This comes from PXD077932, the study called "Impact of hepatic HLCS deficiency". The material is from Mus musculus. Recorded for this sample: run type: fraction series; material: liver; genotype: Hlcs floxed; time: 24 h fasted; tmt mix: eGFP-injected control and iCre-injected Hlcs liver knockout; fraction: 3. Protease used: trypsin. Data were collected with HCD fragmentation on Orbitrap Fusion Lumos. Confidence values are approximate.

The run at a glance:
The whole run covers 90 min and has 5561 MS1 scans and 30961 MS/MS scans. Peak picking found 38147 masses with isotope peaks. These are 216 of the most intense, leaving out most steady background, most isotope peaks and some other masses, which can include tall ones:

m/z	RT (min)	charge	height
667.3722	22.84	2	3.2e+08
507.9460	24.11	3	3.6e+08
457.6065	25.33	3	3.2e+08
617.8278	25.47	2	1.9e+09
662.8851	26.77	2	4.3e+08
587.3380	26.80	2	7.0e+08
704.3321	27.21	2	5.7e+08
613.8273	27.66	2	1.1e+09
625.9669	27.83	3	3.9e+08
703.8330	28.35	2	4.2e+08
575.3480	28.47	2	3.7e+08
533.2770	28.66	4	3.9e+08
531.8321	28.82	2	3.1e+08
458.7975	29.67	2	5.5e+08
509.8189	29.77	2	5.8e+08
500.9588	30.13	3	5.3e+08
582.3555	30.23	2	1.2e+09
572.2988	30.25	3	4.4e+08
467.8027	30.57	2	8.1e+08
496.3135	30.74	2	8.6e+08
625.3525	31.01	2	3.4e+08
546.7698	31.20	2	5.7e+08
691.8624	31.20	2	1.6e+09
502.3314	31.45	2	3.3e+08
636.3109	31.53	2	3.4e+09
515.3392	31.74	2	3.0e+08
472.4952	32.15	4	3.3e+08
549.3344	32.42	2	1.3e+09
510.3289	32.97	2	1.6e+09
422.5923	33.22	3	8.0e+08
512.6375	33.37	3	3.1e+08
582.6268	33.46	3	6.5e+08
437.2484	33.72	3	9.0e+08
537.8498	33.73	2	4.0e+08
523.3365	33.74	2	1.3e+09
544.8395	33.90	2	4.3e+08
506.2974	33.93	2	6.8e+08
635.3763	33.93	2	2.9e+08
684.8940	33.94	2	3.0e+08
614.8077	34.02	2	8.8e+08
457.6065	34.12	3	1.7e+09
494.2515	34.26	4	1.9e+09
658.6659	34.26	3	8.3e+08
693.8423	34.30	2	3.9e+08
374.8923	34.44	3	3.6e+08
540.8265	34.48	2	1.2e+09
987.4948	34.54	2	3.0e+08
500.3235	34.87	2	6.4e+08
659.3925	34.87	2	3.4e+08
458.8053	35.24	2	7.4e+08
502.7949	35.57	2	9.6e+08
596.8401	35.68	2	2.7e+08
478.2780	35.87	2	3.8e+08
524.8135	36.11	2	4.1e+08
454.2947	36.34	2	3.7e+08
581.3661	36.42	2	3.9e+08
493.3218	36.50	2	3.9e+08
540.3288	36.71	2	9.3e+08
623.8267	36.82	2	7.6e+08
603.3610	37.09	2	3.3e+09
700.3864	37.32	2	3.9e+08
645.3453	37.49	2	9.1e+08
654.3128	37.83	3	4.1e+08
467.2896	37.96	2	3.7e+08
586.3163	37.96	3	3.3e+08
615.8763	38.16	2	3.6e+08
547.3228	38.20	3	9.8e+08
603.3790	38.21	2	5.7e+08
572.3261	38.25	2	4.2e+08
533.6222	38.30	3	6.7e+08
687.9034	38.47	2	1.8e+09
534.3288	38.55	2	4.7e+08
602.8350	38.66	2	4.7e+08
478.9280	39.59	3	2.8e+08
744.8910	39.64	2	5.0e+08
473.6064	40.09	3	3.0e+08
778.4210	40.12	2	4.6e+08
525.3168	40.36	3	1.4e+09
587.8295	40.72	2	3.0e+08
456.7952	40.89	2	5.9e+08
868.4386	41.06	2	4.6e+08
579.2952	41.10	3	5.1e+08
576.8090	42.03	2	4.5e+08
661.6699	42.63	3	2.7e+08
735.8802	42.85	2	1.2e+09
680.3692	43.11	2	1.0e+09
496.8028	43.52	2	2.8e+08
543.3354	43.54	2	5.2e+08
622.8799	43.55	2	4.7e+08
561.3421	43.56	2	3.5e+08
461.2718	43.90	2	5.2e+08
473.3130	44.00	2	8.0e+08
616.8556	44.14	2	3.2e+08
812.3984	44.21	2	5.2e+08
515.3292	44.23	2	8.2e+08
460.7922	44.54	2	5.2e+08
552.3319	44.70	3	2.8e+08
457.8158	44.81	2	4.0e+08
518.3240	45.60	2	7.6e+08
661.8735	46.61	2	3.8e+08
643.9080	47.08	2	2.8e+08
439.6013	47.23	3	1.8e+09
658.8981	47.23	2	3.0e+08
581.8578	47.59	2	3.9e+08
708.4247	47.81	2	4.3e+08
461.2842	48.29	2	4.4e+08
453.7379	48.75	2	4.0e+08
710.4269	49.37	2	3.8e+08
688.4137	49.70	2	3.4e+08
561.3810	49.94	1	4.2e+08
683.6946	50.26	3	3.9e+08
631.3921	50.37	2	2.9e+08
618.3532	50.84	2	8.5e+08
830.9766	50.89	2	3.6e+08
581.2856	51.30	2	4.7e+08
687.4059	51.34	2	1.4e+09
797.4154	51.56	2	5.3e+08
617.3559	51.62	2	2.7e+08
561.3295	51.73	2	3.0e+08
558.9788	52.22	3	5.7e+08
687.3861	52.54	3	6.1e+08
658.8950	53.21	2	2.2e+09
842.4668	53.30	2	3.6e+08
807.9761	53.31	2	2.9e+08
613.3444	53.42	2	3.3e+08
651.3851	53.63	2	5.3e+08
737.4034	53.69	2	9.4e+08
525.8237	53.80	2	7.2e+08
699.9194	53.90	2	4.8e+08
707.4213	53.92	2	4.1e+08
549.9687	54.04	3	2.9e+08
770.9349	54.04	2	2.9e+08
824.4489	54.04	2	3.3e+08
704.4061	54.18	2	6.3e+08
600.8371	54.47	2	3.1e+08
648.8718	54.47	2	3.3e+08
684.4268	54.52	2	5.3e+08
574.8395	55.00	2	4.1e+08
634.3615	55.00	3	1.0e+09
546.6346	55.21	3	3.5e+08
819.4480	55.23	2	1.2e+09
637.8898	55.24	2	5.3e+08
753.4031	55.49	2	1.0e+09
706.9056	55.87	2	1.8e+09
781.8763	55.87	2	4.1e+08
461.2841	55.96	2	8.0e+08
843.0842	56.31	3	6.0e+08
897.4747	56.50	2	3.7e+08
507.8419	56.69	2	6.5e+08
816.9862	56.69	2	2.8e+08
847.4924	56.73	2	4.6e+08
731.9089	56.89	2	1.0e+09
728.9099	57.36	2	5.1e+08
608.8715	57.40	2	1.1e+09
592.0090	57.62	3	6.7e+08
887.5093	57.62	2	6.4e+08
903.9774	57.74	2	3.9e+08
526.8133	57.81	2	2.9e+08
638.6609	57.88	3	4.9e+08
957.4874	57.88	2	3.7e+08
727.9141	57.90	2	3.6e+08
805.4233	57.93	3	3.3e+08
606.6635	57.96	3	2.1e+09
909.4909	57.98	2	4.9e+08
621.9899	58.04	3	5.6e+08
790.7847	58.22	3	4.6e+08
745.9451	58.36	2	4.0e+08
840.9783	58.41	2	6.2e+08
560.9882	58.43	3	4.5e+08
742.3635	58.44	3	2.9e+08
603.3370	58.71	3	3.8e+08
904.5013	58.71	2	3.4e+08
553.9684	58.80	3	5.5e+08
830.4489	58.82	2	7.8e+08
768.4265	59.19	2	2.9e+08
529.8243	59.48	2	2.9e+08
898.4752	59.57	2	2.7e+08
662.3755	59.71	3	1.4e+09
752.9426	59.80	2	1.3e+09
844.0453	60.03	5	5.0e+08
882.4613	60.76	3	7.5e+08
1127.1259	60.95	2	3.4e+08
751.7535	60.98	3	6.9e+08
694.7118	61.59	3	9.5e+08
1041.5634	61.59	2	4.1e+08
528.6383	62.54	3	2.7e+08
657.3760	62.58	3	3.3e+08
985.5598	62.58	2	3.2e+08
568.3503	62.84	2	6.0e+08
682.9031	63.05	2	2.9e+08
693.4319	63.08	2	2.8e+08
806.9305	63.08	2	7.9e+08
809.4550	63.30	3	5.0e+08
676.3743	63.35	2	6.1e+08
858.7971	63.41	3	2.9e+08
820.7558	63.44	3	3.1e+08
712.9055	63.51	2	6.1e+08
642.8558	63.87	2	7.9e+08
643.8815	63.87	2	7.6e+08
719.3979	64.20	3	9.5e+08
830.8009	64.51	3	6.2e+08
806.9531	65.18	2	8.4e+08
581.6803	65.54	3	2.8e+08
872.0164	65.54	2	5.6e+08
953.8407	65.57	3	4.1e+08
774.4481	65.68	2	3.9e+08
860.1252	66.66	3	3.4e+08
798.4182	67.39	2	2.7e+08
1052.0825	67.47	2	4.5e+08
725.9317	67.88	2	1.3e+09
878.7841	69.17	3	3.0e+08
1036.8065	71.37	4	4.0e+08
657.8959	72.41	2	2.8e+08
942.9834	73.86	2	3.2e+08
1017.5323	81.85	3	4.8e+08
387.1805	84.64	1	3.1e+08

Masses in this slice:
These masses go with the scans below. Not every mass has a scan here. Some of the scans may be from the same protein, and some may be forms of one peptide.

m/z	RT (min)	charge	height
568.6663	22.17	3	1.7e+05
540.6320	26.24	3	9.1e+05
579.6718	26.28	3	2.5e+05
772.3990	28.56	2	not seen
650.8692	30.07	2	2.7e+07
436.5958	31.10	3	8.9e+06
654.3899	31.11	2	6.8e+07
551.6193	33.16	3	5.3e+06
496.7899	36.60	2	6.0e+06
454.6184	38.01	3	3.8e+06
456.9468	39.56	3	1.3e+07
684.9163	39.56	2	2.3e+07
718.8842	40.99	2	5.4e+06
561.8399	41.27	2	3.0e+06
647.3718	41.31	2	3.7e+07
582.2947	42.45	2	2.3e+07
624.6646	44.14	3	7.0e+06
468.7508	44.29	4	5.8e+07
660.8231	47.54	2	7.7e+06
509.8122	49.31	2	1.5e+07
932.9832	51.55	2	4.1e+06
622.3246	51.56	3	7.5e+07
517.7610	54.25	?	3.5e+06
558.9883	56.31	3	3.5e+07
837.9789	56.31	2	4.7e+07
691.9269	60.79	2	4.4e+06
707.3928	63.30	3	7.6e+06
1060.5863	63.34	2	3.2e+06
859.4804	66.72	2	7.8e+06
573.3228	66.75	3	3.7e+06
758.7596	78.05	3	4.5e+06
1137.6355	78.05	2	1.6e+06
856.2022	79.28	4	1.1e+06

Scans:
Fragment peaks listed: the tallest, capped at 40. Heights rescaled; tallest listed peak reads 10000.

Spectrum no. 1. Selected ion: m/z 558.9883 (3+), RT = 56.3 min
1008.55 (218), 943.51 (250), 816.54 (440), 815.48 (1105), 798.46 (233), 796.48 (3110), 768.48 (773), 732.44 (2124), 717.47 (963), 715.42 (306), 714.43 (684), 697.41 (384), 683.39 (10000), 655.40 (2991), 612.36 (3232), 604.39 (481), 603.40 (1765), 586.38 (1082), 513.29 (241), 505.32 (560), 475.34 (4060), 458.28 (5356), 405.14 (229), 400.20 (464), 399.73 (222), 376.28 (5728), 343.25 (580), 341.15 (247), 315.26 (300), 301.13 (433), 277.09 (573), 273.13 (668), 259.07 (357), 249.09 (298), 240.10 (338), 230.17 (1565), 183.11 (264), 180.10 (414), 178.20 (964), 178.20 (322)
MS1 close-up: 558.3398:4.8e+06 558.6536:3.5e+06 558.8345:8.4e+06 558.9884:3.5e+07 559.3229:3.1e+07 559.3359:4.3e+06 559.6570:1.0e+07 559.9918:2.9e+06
Candidate sequences:
1. (tmt)-LDPGAIM(ox)EQVK(tmt) | 0.99
Source protein: Mitochondrial import inner membrane translocase subunit Tim13 (Timm13, P62075)
Annotation: 230.17 intact tag, 249.09 int M(ox)E-CO, 259.07 int M(ox)E-H2O, 277.09 int M(ox)E, 315.26 a1, 341.15 int DPGA, 343.25 b1, 376.28 y1, 405.14 int M(ox)EQ, 458.28 b2, 475.34 y2, 586.38 y3-NH3, 603.40 y3, 612.36 b4, 655.40 a5, 683.39 b5, 714.43 y4-H2O, 715.42 y4-NH3, 732.44 y4, 768.48 a6, 796.48 b6, 815.48 y5-CH4SO, 943.51 b7, 1008.55 b8-CH4SO

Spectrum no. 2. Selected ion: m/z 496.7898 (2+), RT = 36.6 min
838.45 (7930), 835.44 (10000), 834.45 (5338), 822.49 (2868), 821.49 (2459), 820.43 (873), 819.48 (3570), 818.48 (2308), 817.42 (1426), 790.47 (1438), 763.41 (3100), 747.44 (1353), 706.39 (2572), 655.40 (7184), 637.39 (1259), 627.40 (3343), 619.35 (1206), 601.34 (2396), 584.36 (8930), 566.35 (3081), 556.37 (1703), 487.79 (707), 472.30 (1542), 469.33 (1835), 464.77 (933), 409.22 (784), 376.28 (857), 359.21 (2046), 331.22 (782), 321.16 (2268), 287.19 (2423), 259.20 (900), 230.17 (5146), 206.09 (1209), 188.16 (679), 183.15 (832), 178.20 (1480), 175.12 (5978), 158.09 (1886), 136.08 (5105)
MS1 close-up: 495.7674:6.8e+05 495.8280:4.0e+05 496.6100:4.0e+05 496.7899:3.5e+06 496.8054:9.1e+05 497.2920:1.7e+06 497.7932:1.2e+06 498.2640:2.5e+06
Candidate sequences:
1. (tmt)-GPLSAYR | 0.95
Source protein: Peroxisomal acyl-coenzyme A oxidase 3 (Acox3, Q9EPL9)
Annotation: 136.08 Y immonium, 158.09 y1-NH3, 175.12 y1, 230.17 intact tag, 259.20 a1, 287.19 b1, 321.16 y2-NH3, 409.22 y3, 469.33 a3, 487.79 p-H2O^2+, 556.37 a4, 566.35 b4-H2O, 584.36 b4, 627.40 a5, 637.39 b5-H2O, 655.40 b5, 706.39 y6

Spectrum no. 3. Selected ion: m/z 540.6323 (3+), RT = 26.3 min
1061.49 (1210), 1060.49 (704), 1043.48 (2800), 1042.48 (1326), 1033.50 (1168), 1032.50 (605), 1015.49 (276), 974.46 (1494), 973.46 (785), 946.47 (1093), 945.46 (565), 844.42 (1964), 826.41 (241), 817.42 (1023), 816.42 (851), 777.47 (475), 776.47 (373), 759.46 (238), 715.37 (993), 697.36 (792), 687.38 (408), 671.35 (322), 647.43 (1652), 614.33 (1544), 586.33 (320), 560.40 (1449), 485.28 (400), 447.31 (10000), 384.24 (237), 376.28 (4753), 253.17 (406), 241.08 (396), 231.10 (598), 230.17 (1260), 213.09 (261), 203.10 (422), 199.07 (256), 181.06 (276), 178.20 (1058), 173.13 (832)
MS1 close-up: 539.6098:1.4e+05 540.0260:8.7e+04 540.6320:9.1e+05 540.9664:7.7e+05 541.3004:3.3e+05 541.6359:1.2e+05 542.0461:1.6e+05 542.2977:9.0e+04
Candidate sequences:
1. LRNTETEESLAK(tmt) | 0.99
Source protein: Guanylate kinase (Guk1, Q64520)
Annotation: 203.10 int TE-CO, 213.09 int TE-H2O, 230.17 intact tag, 231.10 int TE, 253.17 b2-NH3, 376.28 y1, 384.24 b3, 447.31 y2, 485.28 b4, 560.40 y3, 586.33 a5, 614.33 b5, 647.43 y4, 687.38 a6, 697.36 b6-H2O, 715.37 b6, 776.47 y5, 816.42 a7, 826.41 b7-H2O, 844.42 b7, 945.46 a8, 973.46 b8, 1032.50 a9, 1042.48 b9-H2O, 1060.49 b9

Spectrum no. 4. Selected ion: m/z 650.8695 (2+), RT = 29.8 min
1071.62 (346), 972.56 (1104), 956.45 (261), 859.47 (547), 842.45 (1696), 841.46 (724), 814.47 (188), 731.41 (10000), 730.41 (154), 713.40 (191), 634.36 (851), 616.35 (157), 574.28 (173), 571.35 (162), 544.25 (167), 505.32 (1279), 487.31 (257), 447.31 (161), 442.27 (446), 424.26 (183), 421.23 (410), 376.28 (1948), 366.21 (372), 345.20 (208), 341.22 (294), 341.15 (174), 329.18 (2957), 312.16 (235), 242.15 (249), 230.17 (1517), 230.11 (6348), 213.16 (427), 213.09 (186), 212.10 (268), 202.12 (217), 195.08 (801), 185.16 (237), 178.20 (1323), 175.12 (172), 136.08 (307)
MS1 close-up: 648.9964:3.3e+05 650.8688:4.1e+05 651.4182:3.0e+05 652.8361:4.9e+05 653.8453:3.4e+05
Candidate sequences:
1. TQVLQPEEK(tmt) | 0.99
Source protein: Mitochondrial inner membrane m-AAA protease component AFG3L2 (Afg3l2, Q8JZQ2)
Annotation: 185.16 int VL-CO, 202.12 a2, 212.10 b2-H2O, 213.09 b2-NH3, 213.16 int VL, 230.11 b2, 230.17 intact tag, 242.15 int LQ, 312.16 b3-NH3, 329.18 b3, 341.22 int QVL, 366.21 y4^2+, 376.28 y1, 421.23 y5-H2O^2+, 424.26 b4-H2O, 442.27 b4, 487.31 y2-H2O, 505.32 y2, 616.35 y3-H2O, 634.36 y3, 713.40 y4-H2O, 731.41 y4, 841.46 y5-H2O, 842.45 y5-NH3, 859.47 y5, 972.56 y6, 1071.62 y7

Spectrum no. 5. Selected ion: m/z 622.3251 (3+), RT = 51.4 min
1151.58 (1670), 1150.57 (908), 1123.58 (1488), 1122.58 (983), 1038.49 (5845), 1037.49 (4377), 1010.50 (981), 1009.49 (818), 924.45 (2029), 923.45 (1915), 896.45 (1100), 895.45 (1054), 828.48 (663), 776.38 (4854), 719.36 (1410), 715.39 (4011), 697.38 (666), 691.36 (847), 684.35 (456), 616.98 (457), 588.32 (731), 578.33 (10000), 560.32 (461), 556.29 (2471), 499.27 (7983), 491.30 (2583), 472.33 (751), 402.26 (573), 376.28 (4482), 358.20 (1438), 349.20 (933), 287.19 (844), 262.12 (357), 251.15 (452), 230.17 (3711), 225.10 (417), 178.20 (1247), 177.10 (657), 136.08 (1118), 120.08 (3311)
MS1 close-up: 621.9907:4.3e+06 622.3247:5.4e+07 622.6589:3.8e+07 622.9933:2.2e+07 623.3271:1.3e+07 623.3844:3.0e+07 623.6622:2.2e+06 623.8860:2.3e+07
Candidate sequences:
1. (tmt)-GPN(deam)GYGFNLHSDK(tmt) | 0.98
Source protein: Na(+)/H(+) exchange regulatory cofactor NHE-RF1 (Nherf1, P70441)
Annotation: 120.08 F immonium, 136.08 Y immonium, 225.10 int HS, 230.17 intact tag, 251.15 int LH, 262.12 int FN, 287.19 b1, 349.20 y4-H2O^2+, 358.20 y4^2+, 376.28 y1, 491.30 y2, 499.27 b3, 556.29 b4, 560.32 y3-H2O, 578.33 y3, 691.36 a5, 697.38 y4-H2O, 715.39 y4, 719.36 b5, 776.38 b6, 828.48 y5, 895.45 a7, 896.45 a7 13C, 923.45 b7, 924.45 b7 13C, 1009.49 a8, 1010.50 a8 13C, 1037.49 b8, 1122.58 a9, 1150.57 b9

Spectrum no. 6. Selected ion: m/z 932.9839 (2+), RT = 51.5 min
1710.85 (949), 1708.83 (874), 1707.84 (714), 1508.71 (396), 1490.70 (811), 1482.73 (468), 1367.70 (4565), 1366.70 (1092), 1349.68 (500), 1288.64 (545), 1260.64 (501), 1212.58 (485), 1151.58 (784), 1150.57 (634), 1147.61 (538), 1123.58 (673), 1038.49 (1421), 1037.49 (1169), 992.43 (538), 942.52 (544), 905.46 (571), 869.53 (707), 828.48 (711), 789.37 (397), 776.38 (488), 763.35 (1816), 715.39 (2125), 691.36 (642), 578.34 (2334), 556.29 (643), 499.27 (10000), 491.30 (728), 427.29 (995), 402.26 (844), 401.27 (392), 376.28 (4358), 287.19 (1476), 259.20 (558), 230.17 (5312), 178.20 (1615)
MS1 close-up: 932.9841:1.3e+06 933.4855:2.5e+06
The same neutral mass as scan 5, at another charge and at about the same time. Recurring here: scan 5's b6, b8, b9, y1, y2, y3, y4 and y5.
Candidate sequences:
1. (tmt)-GPN(deam)GYGFNLHSDK(tmt) | 0.98
Source protein: Na(+)/H(+) exchange regulatory cofactor NHE-RF1 (Nherf1, P70441)
Annotation: 230.17 intact tag, 259.20 a1, 287.19 b1, 376.28 y1, 491.30 y2, 499.27 b3, 556.29 b4, 578.34 y3, 715.39 y4, 776.38 b6, 828.48 y5, 942.52 y6, 1037.49 b8, 1038.49 b8 13C, 1150.57 b9, 1151.58 b9 13C, 1366.70 y10

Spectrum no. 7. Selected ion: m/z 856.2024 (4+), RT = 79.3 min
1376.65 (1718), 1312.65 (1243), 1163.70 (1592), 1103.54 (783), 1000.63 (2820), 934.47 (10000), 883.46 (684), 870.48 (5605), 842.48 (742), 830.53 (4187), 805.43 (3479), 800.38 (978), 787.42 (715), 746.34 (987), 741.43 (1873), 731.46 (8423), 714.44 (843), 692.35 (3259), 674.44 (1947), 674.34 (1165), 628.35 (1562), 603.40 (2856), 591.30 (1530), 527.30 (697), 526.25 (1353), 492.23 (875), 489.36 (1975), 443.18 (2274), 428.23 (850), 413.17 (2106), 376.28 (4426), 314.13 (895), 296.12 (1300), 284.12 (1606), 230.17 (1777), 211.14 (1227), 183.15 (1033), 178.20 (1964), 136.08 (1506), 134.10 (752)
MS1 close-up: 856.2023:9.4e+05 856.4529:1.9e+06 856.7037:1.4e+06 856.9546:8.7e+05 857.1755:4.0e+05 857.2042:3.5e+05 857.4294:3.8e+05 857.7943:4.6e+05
Candidate sequences:
1. (tmt)-M(ox)DVTIEPSEEPLFPADELYGIVGANLK(tmt) | 0.99
Source protein: Methylcrotonoyl-CoA carboxylase beta chain, mitochondrial (Mccc2, Q3ULD5)
Annotation: 136.08 Y immonium, 183.15 int PL-CO, 211.14 int PL, 230.17 intact tag, 284.12 int PAD, 296.12 int EPS-H2O, 314.13 int EPS, 376.28 y1, 413.17 int PADE, 428.23 b2-CH4SO, 443.18 int EPSE, 489.36 y2, 492.23 b2, 526.25 int PADEL, 527.30 b3-CH4SO, 591.30 b3, 603.40 y3, 628.35 b4-CH4SO, 674.34 b4-H2O, 674.44 y4, 692.35 b4, 714.44 y5-NH3, 731.46 y5, 741.43 b5-CH4SO, 787.42 b5-H2O, 805.43 b5, 830.53 y6, 870.48 b6-CH4SO, 934.47 b6, 1000.63 y8, 1163.70 y9, 1312.65 b10-CH4SO, 1376.65 b10

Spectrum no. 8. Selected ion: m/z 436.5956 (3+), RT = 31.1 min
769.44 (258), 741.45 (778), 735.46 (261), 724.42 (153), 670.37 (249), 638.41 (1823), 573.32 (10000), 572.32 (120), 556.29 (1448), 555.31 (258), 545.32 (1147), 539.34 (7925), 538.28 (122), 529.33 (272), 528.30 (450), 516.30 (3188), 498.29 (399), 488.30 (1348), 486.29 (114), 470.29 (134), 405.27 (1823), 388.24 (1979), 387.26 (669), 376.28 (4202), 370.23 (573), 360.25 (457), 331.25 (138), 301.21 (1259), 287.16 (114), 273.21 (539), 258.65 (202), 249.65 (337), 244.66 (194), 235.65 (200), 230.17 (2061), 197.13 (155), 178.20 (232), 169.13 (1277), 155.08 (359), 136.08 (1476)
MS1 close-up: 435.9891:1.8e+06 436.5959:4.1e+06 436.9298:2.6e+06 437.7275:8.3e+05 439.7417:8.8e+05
Candidate sequences:
1. (tmt)-ASQGPVYK(tmt) | 0.99
Source protein: Calcium-regulated heat stable protein 1 (Carhsp1, Q9CR86)
Annotation: 136.08 Y immonium, 155.08 int GP, 169.13 int PV-CO, 197.13 int PV, 230.17 intact tag, 273.21 a1, 301.21 b1, 360.25 a2, 370.23 b2-H2O, 376.28 y1, 388.24 b2, 488.30 a3, 498.29 b3-H2O, 516.30 b3, 539.34 y2, 545.32 a4, 555.31 b4-H2O, 556.29 b4-NH3, 573.32 b4, 638.41 y3, 670.37 b5, 735.46 y4, 741.45 a6, 769.44 b6

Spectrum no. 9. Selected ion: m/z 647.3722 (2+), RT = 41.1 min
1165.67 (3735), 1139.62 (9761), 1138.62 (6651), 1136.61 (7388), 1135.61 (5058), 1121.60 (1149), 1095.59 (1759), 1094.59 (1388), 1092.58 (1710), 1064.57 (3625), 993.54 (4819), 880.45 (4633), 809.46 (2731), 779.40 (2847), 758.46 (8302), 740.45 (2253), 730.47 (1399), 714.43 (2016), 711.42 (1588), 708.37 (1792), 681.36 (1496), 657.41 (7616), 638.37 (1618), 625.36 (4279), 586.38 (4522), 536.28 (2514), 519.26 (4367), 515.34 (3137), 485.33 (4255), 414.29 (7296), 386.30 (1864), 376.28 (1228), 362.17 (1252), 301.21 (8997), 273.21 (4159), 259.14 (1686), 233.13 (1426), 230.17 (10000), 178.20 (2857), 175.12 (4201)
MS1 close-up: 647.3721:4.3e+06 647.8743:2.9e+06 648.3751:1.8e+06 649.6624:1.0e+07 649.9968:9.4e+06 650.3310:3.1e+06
Candidate sequences:
1. (tmt)-ALTAATPYTR | 0.99
Source protein: D-beta-hydroxybutyrate dehydrogenase, mitochondrial (Bdh1, Q80XN0)
Annotation: 175.12 y1, 230.17 intact tag, 259.14 y2-NH3, 273.21 a1, 301.21 b1, 362.17 int TPY, 386.30 a2, 414.29 b2, 515.34 b3, 519.26 y4-NH3, 536.28 y4, 586.38 b4, 638.37 p-H2O^2+, 657.41 b5, 708.37 y6, 730.47 a6, 740.45 b6-H2O, 758.46 b6, 779.40 y7, 880.45 y8, 993.54 y9

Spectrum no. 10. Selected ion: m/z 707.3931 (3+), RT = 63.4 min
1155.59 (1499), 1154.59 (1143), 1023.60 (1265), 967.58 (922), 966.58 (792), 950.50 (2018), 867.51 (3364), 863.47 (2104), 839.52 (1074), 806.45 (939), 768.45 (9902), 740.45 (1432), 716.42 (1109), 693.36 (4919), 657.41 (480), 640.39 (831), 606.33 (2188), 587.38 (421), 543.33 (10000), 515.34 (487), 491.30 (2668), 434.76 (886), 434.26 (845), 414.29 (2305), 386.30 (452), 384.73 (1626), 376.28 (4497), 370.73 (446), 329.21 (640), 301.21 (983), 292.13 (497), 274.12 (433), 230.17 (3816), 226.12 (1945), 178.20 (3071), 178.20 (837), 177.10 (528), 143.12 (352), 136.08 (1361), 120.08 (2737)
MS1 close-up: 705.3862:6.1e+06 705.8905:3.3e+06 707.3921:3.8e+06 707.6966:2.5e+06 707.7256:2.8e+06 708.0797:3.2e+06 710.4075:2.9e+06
Candidate sequences:
1. (tmt)-AIEPQVVGFSGLSDDK(tmt) | 0.99
Source protein: BAG family molecular chaperone regulator 5 (Bag5, Q8CI32)
Annotation: 120.08 F immonium, 226.12 int PQ, 230.17 intact tag, 274.12 int GFS-H2O, 292.13 int GFS, 301.21 b1, 376.28 y1, 386.30 a2, 414.29 b2, 491.30 y2, 515.34 a3, 543.33 b3, 606.33 y3, 640.39 b4, 693.36 y4, 740.45 a5, 768.45 b5, 806.45 y5, 839.52 a6, 863.47 y6, 867.51 b6, 950.50 y7, 966.58 b7, 967.58 b7 13C, 1023.60 b8, 1154.59 y9, 1155.59 y9 13C

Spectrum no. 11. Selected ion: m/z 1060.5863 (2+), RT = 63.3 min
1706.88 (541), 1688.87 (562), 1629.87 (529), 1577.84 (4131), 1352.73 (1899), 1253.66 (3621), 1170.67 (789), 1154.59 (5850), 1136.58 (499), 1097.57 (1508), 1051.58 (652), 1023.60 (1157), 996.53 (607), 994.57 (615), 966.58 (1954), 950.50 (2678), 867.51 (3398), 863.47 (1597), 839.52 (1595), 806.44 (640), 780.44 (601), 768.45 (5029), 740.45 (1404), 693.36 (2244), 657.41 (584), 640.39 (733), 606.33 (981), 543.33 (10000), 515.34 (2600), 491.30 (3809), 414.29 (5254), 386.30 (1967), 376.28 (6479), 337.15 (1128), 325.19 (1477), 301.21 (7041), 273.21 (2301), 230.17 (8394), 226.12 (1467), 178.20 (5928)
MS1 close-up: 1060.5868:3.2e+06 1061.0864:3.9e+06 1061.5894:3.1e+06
Same neutral mass as scan 10, in a different charge state and at about the same time. Recurring here: that scan's y1, y2, y3, y4, y5, y6, y7 and y9.
Candidate sequences:
1. (tmt)-AIEPQVVGFSGLSDDK(tmt) | 0.99
Source protein: BAG family molecular chaperone regulator 5 (Bag5, Q8CI32)
Annotation: 226.12 int PQ, 230.17 intact tag, 273.21 a1, 301.21 b1, 325.19 int PQV, 376.28 y1, 386.30 a2, 414.29 b2, 491.30 y2, 515.34 a3, 543.33 b3, 606.33 y3, 640.39 b4, 693.36 y4, 740.45 a5, 768.45 b5, 806.44 y5, 839.52 a6, 863.47 y6, 867.51 b6, 950.50 y7, 966.58 b7, 1023.60 b8, 1051.58 p-H2O^2+, 1097.57 y8, 1136.58 y9-H2O, 1154.59 y9, 1170.67 b9, 1253.66 y10, 1352.73 y11, 1577.84 y13, 1629.87 b14, 1688.87 y14-H2O, 1706.88 y14

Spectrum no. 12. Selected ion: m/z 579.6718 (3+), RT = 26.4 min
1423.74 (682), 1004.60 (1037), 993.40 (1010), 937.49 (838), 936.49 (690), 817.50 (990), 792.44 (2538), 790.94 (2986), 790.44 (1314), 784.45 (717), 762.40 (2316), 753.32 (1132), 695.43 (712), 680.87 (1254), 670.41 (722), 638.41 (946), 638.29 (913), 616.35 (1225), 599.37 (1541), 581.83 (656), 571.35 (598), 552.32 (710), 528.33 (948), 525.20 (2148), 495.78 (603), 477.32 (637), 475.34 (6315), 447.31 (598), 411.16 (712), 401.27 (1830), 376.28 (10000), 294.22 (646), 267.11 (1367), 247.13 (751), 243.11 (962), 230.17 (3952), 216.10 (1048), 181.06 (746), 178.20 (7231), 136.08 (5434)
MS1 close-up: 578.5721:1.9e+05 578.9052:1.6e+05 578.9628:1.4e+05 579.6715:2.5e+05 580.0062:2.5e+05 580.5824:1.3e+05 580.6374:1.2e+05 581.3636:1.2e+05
Candidate sequences:
1. (tmt)-K(tmt)VDSSGEAEK(tmt) | 0.90
Source protein: HECT-type E3 ubiquitin transferase (Herc1, E9PZP8)
Annotation: 230.17 intact tag, 294.22 b1^2+, 376.28 y1, 401.27 b3^2+, 936.49 y7

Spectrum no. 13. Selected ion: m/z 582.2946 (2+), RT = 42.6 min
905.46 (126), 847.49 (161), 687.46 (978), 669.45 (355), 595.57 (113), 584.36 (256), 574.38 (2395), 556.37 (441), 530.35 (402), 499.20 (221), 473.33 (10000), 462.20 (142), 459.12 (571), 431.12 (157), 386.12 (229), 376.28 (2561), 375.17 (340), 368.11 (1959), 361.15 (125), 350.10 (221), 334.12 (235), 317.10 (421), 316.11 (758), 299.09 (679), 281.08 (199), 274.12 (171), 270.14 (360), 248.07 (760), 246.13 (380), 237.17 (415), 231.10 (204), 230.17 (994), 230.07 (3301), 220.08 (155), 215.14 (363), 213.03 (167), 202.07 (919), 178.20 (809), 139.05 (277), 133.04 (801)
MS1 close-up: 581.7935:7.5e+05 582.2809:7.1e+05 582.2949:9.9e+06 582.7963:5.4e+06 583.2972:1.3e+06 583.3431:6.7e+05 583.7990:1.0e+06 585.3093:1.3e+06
Candidate sequences: no confident match

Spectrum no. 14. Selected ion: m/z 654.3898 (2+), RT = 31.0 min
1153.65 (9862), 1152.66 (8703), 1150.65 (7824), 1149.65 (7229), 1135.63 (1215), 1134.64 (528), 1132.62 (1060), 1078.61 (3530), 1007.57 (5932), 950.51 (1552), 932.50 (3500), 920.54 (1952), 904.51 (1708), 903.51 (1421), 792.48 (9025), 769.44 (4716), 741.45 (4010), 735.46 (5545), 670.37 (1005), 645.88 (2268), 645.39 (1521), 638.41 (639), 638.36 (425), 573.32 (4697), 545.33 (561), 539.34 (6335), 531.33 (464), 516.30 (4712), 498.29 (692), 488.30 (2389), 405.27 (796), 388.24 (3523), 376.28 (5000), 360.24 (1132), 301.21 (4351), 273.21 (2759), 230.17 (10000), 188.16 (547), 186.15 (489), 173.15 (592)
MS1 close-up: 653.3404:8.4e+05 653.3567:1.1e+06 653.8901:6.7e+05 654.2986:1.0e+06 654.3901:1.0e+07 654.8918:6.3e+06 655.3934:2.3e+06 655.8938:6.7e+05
Same neutral mass as scan 8, at another charge and at about the same time. Shared peaks include that scan's b3, b4, b5, b6, y1, y2, y3 and y4.
Candidate sequences:
1. (tmt)-ASQGPVYK(tmt) | 0.99
Source protein: Calcium-regulated heat stable protein 1 (Carhsp1, Q9CR86)
Annotation: 230.17 intact tag, 273.21 a1, 301.21 b1, 360.24 a2, 376.28 y1, 388.24 b2, 488.30 a3, 498.29 b3-H2O, 516.30 b3, 539.34 y2, 545.33 a4, 573.32 b4, 638.41 y3, 645.39 p-H2O^2+, 645.88 p-NH3^2+, 670.37 b5, 735.46 y4, 741.45 a6, 769.44 b6, 792.48 y5, 903.51 y6-NH3, 904.51 a7, 920.54 y6, 932.50 b7, 1007.57 y7

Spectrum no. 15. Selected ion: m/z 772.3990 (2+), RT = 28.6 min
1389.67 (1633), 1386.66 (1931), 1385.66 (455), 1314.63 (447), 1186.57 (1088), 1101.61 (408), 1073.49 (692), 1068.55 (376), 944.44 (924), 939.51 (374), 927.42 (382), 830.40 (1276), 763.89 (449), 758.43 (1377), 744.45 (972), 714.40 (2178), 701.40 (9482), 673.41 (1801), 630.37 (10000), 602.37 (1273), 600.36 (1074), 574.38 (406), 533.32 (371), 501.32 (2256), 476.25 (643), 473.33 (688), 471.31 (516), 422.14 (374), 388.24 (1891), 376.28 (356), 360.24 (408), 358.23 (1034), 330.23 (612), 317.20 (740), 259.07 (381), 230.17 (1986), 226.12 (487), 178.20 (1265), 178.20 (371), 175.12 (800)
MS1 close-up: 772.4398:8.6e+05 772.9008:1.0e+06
Candidate sequences:
1. (tmt)-QLENPQETAER | 0.99
Source protein: Probable arginine--tRNA ligase, mitochondrial (Rars2, Q3U186)
Annotation: 175.12 y1, 230.17 intact tag, 330.23 a1, 358.23 b1, 471.31 b2, 476.25 y4, 600.36 b3, 714.40 b4, 763.89 p-NH3^2+, 830.40 y7, 927.42 y8-NH3, 939.51 b6, 944.44 y8, 1068.55 b7, 1073.49 y9, 1186.57 y10

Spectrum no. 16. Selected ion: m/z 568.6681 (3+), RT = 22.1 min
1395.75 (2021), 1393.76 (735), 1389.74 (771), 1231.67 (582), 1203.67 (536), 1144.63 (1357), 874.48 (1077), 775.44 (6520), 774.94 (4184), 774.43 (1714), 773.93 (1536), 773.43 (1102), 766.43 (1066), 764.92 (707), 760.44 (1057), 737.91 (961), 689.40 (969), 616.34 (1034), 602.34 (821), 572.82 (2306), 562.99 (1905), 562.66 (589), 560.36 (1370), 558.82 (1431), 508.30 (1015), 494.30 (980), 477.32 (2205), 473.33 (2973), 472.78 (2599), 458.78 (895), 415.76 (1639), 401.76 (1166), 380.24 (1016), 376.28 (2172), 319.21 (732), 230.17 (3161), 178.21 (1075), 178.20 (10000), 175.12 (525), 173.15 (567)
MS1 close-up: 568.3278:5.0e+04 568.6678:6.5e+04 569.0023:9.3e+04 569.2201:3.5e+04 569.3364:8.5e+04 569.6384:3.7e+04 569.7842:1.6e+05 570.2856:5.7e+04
Candidate sequences:
1. (tmt)-K(tmt)NENAESPK(tmt) | 0.99
Source protein: RNA-binding protein 28 (Rbm28, Q8CGC6)
Annotation: 230.17 intact tag, 376.28 y1, 415.76 b3^2+, 472.78 b4^2+, 473.33 y2, 508.30 b5^2+, 560.36 y3, 562.66 p-H2O^3+, 562.99 p-NH3^3+, 572.82 b6^2+, 616.34 b7^2+, 689.40 y4, 760.44 y5, 874.48 y6, 1144.63 b6, 1203.67 a7, 1231.67 b7

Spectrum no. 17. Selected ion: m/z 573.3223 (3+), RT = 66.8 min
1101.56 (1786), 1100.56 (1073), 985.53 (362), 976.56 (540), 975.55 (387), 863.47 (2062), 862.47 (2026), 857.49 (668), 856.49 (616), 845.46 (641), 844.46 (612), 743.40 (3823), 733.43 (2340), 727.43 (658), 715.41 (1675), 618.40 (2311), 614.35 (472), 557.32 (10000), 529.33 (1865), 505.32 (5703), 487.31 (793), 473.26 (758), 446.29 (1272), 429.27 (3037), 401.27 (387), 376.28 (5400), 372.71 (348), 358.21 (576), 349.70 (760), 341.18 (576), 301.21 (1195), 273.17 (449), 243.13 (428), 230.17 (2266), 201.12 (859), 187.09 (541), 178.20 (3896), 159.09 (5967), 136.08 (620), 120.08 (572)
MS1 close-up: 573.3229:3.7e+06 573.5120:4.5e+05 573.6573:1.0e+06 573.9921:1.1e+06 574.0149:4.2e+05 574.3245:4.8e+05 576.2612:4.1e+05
Candidate sequences:
1. (tmt)-AQQWLEDLEK(tmt) | 0.99
Source protein: Ras-related protein Rab-17 (Rab17, P35292)
Annotation: 159.09 W immonium, 230.17 intact tag, 243.13 int LE, 301.21 b1, 376.28 y1, 401.27 a2, 429.27 b2, 473.26 y9^3+, 487.31 y2-H2O, 505.32 y2, 529.33 a3, 557.32 b3, 618.40 y3, 715.41 a4, 733.43 y4, 743.40 b4, 844.46 y5-H2O, 845.46 y5-H2O 13C, 856.49 b5, 857.49 b5 13C, 862.47 y5, 863.47 y5 13C, 975.55 y6, 985.53 b6, 1100.56 b7

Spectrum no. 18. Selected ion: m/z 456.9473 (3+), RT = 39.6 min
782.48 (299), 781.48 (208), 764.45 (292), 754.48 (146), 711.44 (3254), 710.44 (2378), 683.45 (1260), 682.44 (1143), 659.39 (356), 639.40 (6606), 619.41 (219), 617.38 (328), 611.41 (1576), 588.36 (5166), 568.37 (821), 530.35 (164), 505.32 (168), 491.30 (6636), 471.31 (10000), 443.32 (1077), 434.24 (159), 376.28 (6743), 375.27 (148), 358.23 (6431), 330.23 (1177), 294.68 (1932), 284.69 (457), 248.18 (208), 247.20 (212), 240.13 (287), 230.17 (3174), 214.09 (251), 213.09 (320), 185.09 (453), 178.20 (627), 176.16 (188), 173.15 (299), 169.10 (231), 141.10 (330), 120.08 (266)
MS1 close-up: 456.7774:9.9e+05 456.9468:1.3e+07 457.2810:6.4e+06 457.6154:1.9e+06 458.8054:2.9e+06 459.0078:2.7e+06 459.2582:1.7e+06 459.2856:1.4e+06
Candidate sequences:
1. (tmt)-QLPAAAPDK(tmt) | 0.99
Source protein: cAMP-regulated phosphoprotein 19 (Arpp19, P56212)
Annotation: 141.10 int PA-CO, 169.10 int PA, 185.09 int PD-CO, 213.09 int PD, 230.17 intact tag, 240.13 int PAA, 294.68 y3^2+, 330.23 a1, 358.23 b1, 376.28 y1, 443.32 a2, 471.31 b2, 491.30 y2, 568.37 b3, 588.36 y3, 611.41 a4, 639.40 b4, 659.39 y4, 682.44 a5, 710.44 b5, 764.45 b6-NH3, 781.48 b6

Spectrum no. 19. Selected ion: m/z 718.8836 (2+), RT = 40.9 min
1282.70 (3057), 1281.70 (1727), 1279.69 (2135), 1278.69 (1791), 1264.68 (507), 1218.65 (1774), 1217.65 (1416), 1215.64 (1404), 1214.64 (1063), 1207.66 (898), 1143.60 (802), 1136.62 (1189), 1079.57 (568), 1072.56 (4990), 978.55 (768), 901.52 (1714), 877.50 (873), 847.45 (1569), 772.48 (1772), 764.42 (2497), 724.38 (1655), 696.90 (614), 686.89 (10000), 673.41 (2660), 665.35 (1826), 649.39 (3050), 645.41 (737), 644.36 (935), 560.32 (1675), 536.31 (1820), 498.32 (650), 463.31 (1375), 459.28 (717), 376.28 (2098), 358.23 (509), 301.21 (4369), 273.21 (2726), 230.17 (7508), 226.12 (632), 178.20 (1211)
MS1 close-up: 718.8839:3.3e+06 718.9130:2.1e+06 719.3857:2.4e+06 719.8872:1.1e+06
Candidate sequences:
1. (tmt)-APQM(ox)DWSK(tmt) | 0.99
Source protein: Na(+)/H(+) exchange regulatory cofactor NHE-RF1 (Nherf1, P70441)
Annotation: 230.17 intact tag, 273.21 a1, 301.21 b1, 376.28 y1, 463.31 y2, 498.32 a3, 649.39 y3, 686.89 p-CH4SO^2+, 724.38 b5-CH4SO, 764.42 y4, 847.45 y5-CH4SO, 1072.56 y7-CH4SO
Likely co-fragmented peptide: (tmt)-AGTTLVEC(cam)K(tmt), 2+, precursor 718.91. Ions: 358.23 b2, 459.28 b3, 536.31 y2, 560.32 b4, 665.35 y3, 673.41 b5, 772.48 b6, 877.50 y5, 901.52 b7, 978.55 y6, 1136.62 y8

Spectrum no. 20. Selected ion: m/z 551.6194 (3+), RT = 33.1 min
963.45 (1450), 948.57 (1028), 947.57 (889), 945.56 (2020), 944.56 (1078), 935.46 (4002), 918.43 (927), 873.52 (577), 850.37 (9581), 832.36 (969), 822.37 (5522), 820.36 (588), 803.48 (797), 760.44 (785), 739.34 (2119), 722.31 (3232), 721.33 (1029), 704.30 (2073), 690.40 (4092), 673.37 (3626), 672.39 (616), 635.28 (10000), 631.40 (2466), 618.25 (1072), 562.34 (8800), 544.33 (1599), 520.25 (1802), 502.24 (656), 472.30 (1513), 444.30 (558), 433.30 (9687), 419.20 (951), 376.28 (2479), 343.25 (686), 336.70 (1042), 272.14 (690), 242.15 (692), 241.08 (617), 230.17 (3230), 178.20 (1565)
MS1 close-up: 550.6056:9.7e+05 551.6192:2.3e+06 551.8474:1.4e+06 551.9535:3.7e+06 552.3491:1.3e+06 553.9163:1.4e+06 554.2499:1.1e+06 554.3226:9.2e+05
Candidate sequences:
1. RDFTDSQLQEGK(tmt) | 0.99
Source protein: Transgelin (Tagln, P37804)
Annotation: 230.17 intact tag, 242.15 int QL, 272.14 b2, 336.70 y4-H2O^2+, 376.28 y1, 419.20 b3, 433.30 y2, 502.24 b4-H2O, 520.25 b4, 544.33 y3-H2O, 562.34 y3, 618.25 b5-NH3, 635.28 b5, 672.39 y4-H2O, 673.37 y4-NH3, 690.40 y4, 704.30 b6-H2O, 722.31 b6, 803.48 y5, 822.37 a7, 832.36 b7-H2O, 850.37 b7, 935.46 a8, 963.45 b8

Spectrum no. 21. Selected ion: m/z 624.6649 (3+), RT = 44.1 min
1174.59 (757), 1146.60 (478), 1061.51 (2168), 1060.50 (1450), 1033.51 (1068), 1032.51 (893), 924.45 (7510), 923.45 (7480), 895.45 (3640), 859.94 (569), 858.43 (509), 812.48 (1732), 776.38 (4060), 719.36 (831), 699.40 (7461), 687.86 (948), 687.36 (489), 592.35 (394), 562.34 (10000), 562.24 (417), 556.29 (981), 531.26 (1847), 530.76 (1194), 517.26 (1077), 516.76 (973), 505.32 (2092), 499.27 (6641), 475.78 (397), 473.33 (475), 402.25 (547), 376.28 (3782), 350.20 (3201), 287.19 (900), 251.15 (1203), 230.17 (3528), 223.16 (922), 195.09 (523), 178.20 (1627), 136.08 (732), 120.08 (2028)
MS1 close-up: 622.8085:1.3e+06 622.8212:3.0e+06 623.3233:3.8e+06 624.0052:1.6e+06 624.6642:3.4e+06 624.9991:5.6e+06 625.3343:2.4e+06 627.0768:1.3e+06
Candidate sequences:
1. (tmt)-GPN(deam)GYGFHLHGEK(tmt) | 0.98
Source protein: Na(+)/H(+) exchange regulatory cofactor NHE-RF1 (Nherf1, P70441)
Annotation: 120.08 F immonium, 136.08 Y immonium, 195.09 int HG, 223.16 int HL-CO, 230.17 intact tag, 251.15 int HL, 287.19 b1, 350.20 y4^2+, 376.28 y1, 499.27 b3, 505.32 y2, 530.76 b8^2+, 556.29 b4, 562.34 y3, 687.36 y10^2+, 699.40 y4, 719.36 b5, 776.38 b6, 812.48 y5, 895.45 a7, 923.45 b7, 924.45 b7 13C, 1032.51 a8, 1033.51 a8 13C, 1060.50 b8

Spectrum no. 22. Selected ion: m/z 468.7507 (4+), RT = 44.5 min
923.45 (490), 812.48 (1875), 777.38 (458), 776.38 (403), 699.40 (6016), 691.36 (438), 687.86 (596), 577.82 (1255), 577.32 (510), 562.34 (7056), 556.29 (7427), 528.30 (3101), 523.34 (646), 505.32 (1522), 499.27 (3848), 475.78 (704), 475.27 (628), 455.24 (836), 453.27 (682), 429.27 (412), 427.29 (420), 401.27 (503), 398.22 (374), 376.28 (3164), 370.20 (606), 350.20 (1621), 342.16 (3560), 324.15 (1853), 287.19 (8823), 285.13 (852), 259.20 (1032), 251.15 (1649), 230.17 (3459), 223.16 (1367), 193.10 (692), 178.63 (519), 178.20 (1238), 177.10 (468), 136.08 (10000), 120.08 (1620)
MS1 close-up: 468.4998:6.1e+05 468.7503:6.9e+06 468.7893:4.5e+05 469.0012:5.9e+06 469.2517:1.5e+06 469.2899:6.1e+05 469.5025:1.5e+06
Same neutral mass as scan 21, at another charge and at about the same time. The peaks in common include scan 21's b6, b7, y1, y2, y3, y4, y4^2+ and y5.
Candidate sequences:
1. (tmt)-GPN(deam)GYGFHLHGEK(tmt) | 0.98
Source protein: Na(+)/H(+) exchange regulatory cofactor NHE-RF1 (Nherf1, P70441)
Annotation: 120.08 F immonium, 136.08 Y immonium, 223.16 int HL-CO, 230.17 intact tag, 251.15 int HL, 259.20 a1, 285.13 int FH, 287.19 b1, 342.16 int GFH, 350.20 y4^2+, 376.28 y1, 398.22 int FHL, 455.24 int GFHL, 475.27 y6^2+, 475.78 y6^2+ 13C, 499.27 b3, 505.32 y2, 528.30 a4, 556.29 b4, 562.34 y3, 577.32 y8^2+, 699.40 y4, 776.38 b6, 812.48 y5, 923.45 b7

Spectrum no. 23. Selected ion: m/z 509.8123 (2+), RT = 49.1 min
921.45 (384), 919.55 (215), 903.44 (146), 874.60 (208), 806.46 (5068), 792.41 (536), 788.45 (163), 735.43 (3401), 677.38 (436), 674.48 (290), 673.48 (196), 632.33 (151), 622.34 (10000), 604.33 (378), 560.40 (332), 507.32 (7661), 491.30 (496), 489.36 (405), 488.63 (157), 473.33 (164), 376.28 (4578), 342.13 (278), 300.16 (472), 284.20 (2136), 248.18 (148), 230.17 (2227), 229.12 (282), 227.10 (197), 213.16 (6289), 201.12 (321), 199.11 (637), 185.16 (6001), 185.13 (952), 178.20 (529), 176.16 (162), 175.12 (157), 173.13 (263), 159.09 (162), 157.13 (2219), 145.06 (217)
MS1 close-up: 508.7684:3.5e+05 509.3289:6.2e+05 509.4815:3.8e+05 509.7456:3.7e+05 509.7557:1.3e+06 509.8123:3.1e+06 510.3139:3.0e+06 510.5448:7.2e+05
Candidate sequences:
1. (ac)-M(ox)GVAIIK(tmt) | 0.30
Source protein: Vomeronasal type-1 receptor (Vmn1r68, E9Q0V3), if the peptide is right
Annotation: 230.17 intact tag, 376.28 y1, 489.36 y2, 673.48 y4

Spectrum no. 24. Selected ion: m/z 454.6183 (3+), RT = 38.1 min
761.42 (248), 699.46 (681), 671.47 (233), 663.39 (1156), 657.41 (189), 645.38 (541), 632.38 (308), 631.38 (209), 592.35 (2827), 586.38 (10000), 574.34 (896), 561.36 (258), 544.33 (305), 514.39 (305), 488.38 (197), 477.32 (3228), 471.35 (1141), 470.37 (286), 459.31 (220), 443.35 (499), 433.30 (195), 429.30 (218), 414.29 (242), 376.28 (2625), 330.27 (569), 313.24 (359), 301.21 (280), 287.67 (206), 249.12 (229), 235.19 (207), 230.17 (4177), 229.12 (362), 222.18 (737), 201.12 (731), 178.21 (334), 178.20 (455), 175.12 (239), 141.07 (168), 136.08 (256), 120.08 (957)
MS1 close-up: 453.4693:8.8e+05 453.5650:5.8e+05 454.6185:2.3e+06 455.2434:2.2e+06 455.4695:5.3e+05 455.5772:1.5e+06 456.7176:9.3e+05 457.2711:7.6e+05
Candidate sequences:
1. K(tmt)LDLADTK(tmt) | 0.85
2. (tmt)-KLDLADTK(tmt) | 0.10
Source protein: Retinol dehydrogenase 11 (Rdh11, Q9QYF1)
Annotation (first sequence): 201.12 int LD-CO, 229.12 int LD, 230.17 intact tag, 287.67 y3-H2O^2+, 330.27 a1, 376.28 y1, 443.35 a2, 459.31 y2-H2O, 471.35 b2, 477.32 y2, 574.34 y3-H2O, 586.38 b3, 592.35 y3, 645.38 y4-H2O, 663.39 y4, 671.47 a4, 699.46 b4

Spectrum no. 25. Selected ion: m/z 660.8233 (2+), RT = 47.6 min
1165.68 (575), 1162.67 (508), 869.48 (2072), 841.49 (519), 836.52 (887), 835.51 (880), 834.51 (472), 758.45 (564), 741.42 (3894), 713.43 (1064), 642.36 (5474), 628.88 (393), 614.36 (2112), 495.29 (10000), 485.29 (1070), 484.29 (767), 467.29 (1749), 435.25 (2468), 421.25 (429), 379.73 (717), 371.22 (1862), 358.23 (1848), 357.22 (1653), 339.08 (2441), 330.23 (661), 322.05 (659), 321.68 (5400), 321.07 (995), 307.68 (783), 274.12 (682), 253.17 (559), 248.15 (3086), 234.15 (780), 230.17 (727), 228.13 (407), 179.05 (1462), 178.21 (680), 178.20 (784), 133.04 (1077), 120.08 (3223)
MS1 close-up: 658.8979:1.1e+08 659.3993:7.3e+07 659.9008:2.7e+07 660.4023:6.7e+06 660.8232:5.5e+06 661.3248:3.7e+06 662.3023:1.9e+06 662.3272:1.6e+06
Candidate sequences:
1. (tmt)-GAHFVQLC(cam)C(cam) | 0.99
Source protein: Methylcrotonoyl-CoA carboxylase beta chain, mitochondrial (Mccc2, Q3ULD5)
Annotation: 120.08 F immonium, 133.04 C(cam) immonium, 179.05 y1, 228.13 int VQ, 230.17 intact tag, 274.12 int LC(cam), 321.07 y2-H2O, 321.68 b4^2+, 330.23 a2, 339.08 y2, 358.23 b2, 371.22 b5^2+, 435.25 b6^2+, 467.29 a3, 495.29 b3, 614.36 a4, 642.36 b4, 713.43 a5, 741.42 b5, 841.49 a6, 869.48 b6

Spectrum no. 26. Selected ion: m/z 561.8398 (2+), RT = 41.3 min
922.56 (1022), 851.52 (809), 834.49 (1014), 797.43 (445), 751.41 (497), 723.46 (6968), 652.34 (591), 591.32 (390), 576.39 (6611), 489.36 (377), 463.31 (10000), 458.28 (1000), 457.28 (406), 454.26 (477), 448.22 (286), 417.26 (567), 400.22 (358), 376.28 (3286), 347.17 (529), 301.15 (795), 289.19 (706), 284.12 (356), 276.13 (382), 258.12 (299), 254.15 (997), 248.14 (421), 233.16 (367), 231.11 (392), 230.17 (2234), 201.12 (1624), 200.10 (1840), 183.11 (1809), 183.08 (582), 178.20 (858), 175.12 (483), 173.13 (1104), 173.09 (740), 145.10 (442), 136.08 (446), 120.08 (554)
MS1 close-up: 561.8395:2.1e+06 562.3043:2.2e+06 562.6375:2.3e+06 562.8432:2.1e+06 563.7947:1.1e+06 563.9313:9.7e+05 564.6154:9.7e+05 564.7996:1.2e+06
Candidate sequences:
1. VTAQFISK(tmt) | 0.99
Source protein: Sorting nexin-15 (Snx15, Q91WE1)
Annotation: 120.08 F immonium, 145.10 int TA-CO, 173.09 int TA, 173.13 a2, 183.11 b2-H2O, 200.10 int AQ, 201.12 b2, 230.17 intact tag, 248.14 int QF-CO, 254.15 b3-H2O, 276.13 int QF, 301.15 int TAQ, 347.17 int AQF, 376.28 y1, 400.22 b4, 417.26 y5-H2O^2+, 448.22 int TAQF, 463.31 y2, 576.39 y3, 723.46 y4, 834.49 y5-NH3, 851.52 y5, 922.56 y6

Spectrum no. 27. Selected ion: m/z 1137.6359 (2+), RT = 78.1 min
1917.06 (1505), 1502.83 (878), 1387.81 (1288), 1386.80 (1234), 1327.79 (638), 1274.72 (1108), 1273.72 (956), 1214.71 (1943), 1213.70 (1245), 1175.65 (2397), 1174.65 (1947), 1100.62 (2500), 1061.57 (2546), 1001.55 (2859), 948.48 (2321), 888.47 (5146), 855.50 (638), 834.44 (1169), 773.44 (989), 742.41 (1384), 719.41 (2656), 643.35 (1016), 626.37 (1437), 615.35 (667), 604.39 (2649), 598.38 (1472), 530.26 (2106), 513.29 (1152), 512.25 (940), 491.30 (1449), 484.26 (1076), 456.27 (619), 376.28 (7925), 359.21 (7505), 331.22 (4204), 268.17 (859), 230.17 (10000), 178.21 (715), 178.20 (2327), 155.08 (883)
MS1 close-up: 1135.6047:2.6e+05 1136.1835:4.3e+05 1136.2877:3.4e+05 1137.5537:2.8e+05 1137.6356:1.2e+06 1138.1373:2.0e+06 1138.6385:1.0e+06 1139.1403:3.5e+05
Candidate sequences:
1. (tmt)-EPGLFDLVIINDDLDK(tmt) | 0.99
Source protein: Guanylate kinase (Guk1, Q64520)
Annotation: 155.08 int PG, 230.17 intact tag, 268.17 int PGL, 331.22 a1, 359.21 b1, 376.28 y1, 456.27 b2, 491.30 y2, 513.29 b3, 530.26 int PGLFD, 598.38 a4, 604.39 y3, 626.37 b4, 643.35 int PGLFDL, 719.41 y4, 742.41 y11-H2O^2+, 773.44 b5, 834.44 y5, 888.47 b6, 948.48 y6, 1001.55 b7, 1061.57 y7, 1100.62 b8, 1174.65 y8, 1175.65 y8 13C, 1213.70 b9, 1273.72 y9, 1274.72 y9 13C, 1386.80 y10, 1387.81 y10 13C

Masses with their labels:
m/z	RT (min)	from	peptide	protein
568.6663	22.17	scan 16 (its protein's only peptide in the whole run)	(tmt)-K(tmt)NENAESPK(tmt)	Rbm28 (rests on one peptide)
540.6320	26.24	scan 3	LRNTETEESLAK(tmt)	Guk1
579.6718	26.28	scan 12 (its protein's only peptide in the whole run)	(tmt)-K(tmt)VDSSGEAEK(tmt)	Herc1 (rests on one peptide)
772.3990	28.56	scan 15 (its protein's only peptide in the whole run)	(tmt)-QLENPQETAER	Rars2 (rests on one peptide)
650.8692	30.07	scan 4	TQVLQPEEK(tmt)	Afg3l2
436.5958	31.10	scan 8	(tmt)-ASQGPVYK(tmt)	Carhsp1
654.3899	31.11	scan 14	(tmt)-ASQGPVYK(tmt)	Carhsp1
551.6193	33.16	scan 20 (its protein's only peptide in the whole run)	RDFTDSQLQEGK(tmt)	Tagln (rests on one peptide)
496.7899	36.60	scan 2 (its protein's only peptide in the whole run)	(tmt)-GPLSAYR	Acox3 (rests on one peptide)
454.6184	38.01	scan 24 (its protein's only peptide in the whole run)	K(tmt)LDLADTK(tmt) (site uncertain)	Rdh11 (rests on one peptide)
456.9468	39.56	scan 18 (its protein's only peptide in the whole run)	(tmt)-QLPAAAPDK(tmt)	Arpp19 (rests on one peptide)
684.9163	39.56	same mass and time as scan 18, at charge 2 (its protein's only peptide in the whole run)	(tmt)-QLPAAAPDK(tmt)	Arpp19 (rests on one peptide)
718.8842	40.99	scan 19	(tmt)-APQM(ox)DWSK(tmt)	Nherf1
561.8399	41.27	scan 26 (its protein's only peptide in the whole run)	VTAQFISK(tmt)	Snx15 (rests on one peptide)
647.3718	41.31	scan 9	(tmt)-ALTAATPYTR	Bdh1
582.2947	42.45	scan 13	unknown	-
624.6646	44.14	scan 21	(tmt)-GPN(deam)GYGFHLHGEK(tmt)	Nherf1
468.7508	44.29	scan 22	(tmt)-GPN(deam)GYGFHLHGEK(tmt)	Nherf1
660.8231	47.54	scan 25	(tmt)-GAHFVQLC(cam)C(cam)	Mccc2
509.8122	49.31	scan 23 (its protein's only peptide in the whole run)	(ac)-M(ox)GVAIIK(tmt) (only a guess)	Vmn1r68, if the peptide is right (rests on one peptide)
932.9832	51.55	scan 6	(tmt)-GPN(deam)GYGFNLHSDK(tmt)	Nherf1
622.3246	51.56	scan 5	(tmt)-GPN(deam)GYGFNLHSDK(tmt)	Nherf1
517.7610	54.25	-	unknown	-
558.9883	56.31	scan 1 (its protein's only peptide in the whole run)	(tmt)-LDPGAIM(ox)EQVK(tmt)	Timm13 (rests on one peptide)
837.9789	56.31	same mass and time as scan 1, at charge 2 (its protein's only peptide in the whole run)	(tmt)-LDPGAIM(ox)EQVK(tmt)	Timm13 (rests on one peptide)
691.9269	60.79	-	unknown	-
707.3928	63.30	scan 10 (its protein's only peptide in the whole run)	(tmt)-AIEPQVVGFSGLSDDK(tmt)	Bag5 (rests on one peptide)
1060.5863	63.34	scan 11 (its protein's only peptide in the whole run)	(tmt)-AIEPQVVGFSGLSDDK(tmt)	Bag5 (rests on one peptide)
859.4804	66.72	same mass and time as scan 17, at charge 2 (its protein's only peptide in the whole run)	(tmt)-AQQWLEDLEK(tmt)	Rab17 (rests on one peptide)
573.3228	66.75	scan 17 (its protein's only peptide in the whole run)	(tmt)-AQQWLEDLEK(tmt)	Rab17 (rests on one peptide)
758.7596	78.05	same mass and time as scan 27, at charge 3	(tmt)-EPGLFDLVIINDDLDK(tmt)	Guk1
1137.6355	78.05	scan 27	(tmt)-EPGLFDLVIINDDLDK(tmt)	Guk1
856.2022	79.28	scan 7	(tmt)-M(ox)DVTIEPSEEPLFPADELYGIVGANLK(tmt)	Mccc2

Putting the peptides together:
- Scans 3 and 27: 2 peptides of Guanylate kinase (Guk1, Q64520). These scans cover residues 136-147 and 161-176 of its 198 residues.
- Scans 5, 6, 19, 21 and 22: 3 peptides of Na(+)/H(+) exchange regulatory cofactor NHE-RF1 (Nherf1, P70441). These scans cover residues 20-32, 155-167 and 340-347 of its 355 residues.
- Scans 7 and 25: 2 peptides of Methylcrotonoyl-CoA carboxylase beta chain, mitochondrial (Mccc2, Q3ULD5). These scans cover residues 300-326 and 384-392 of its 563 residues.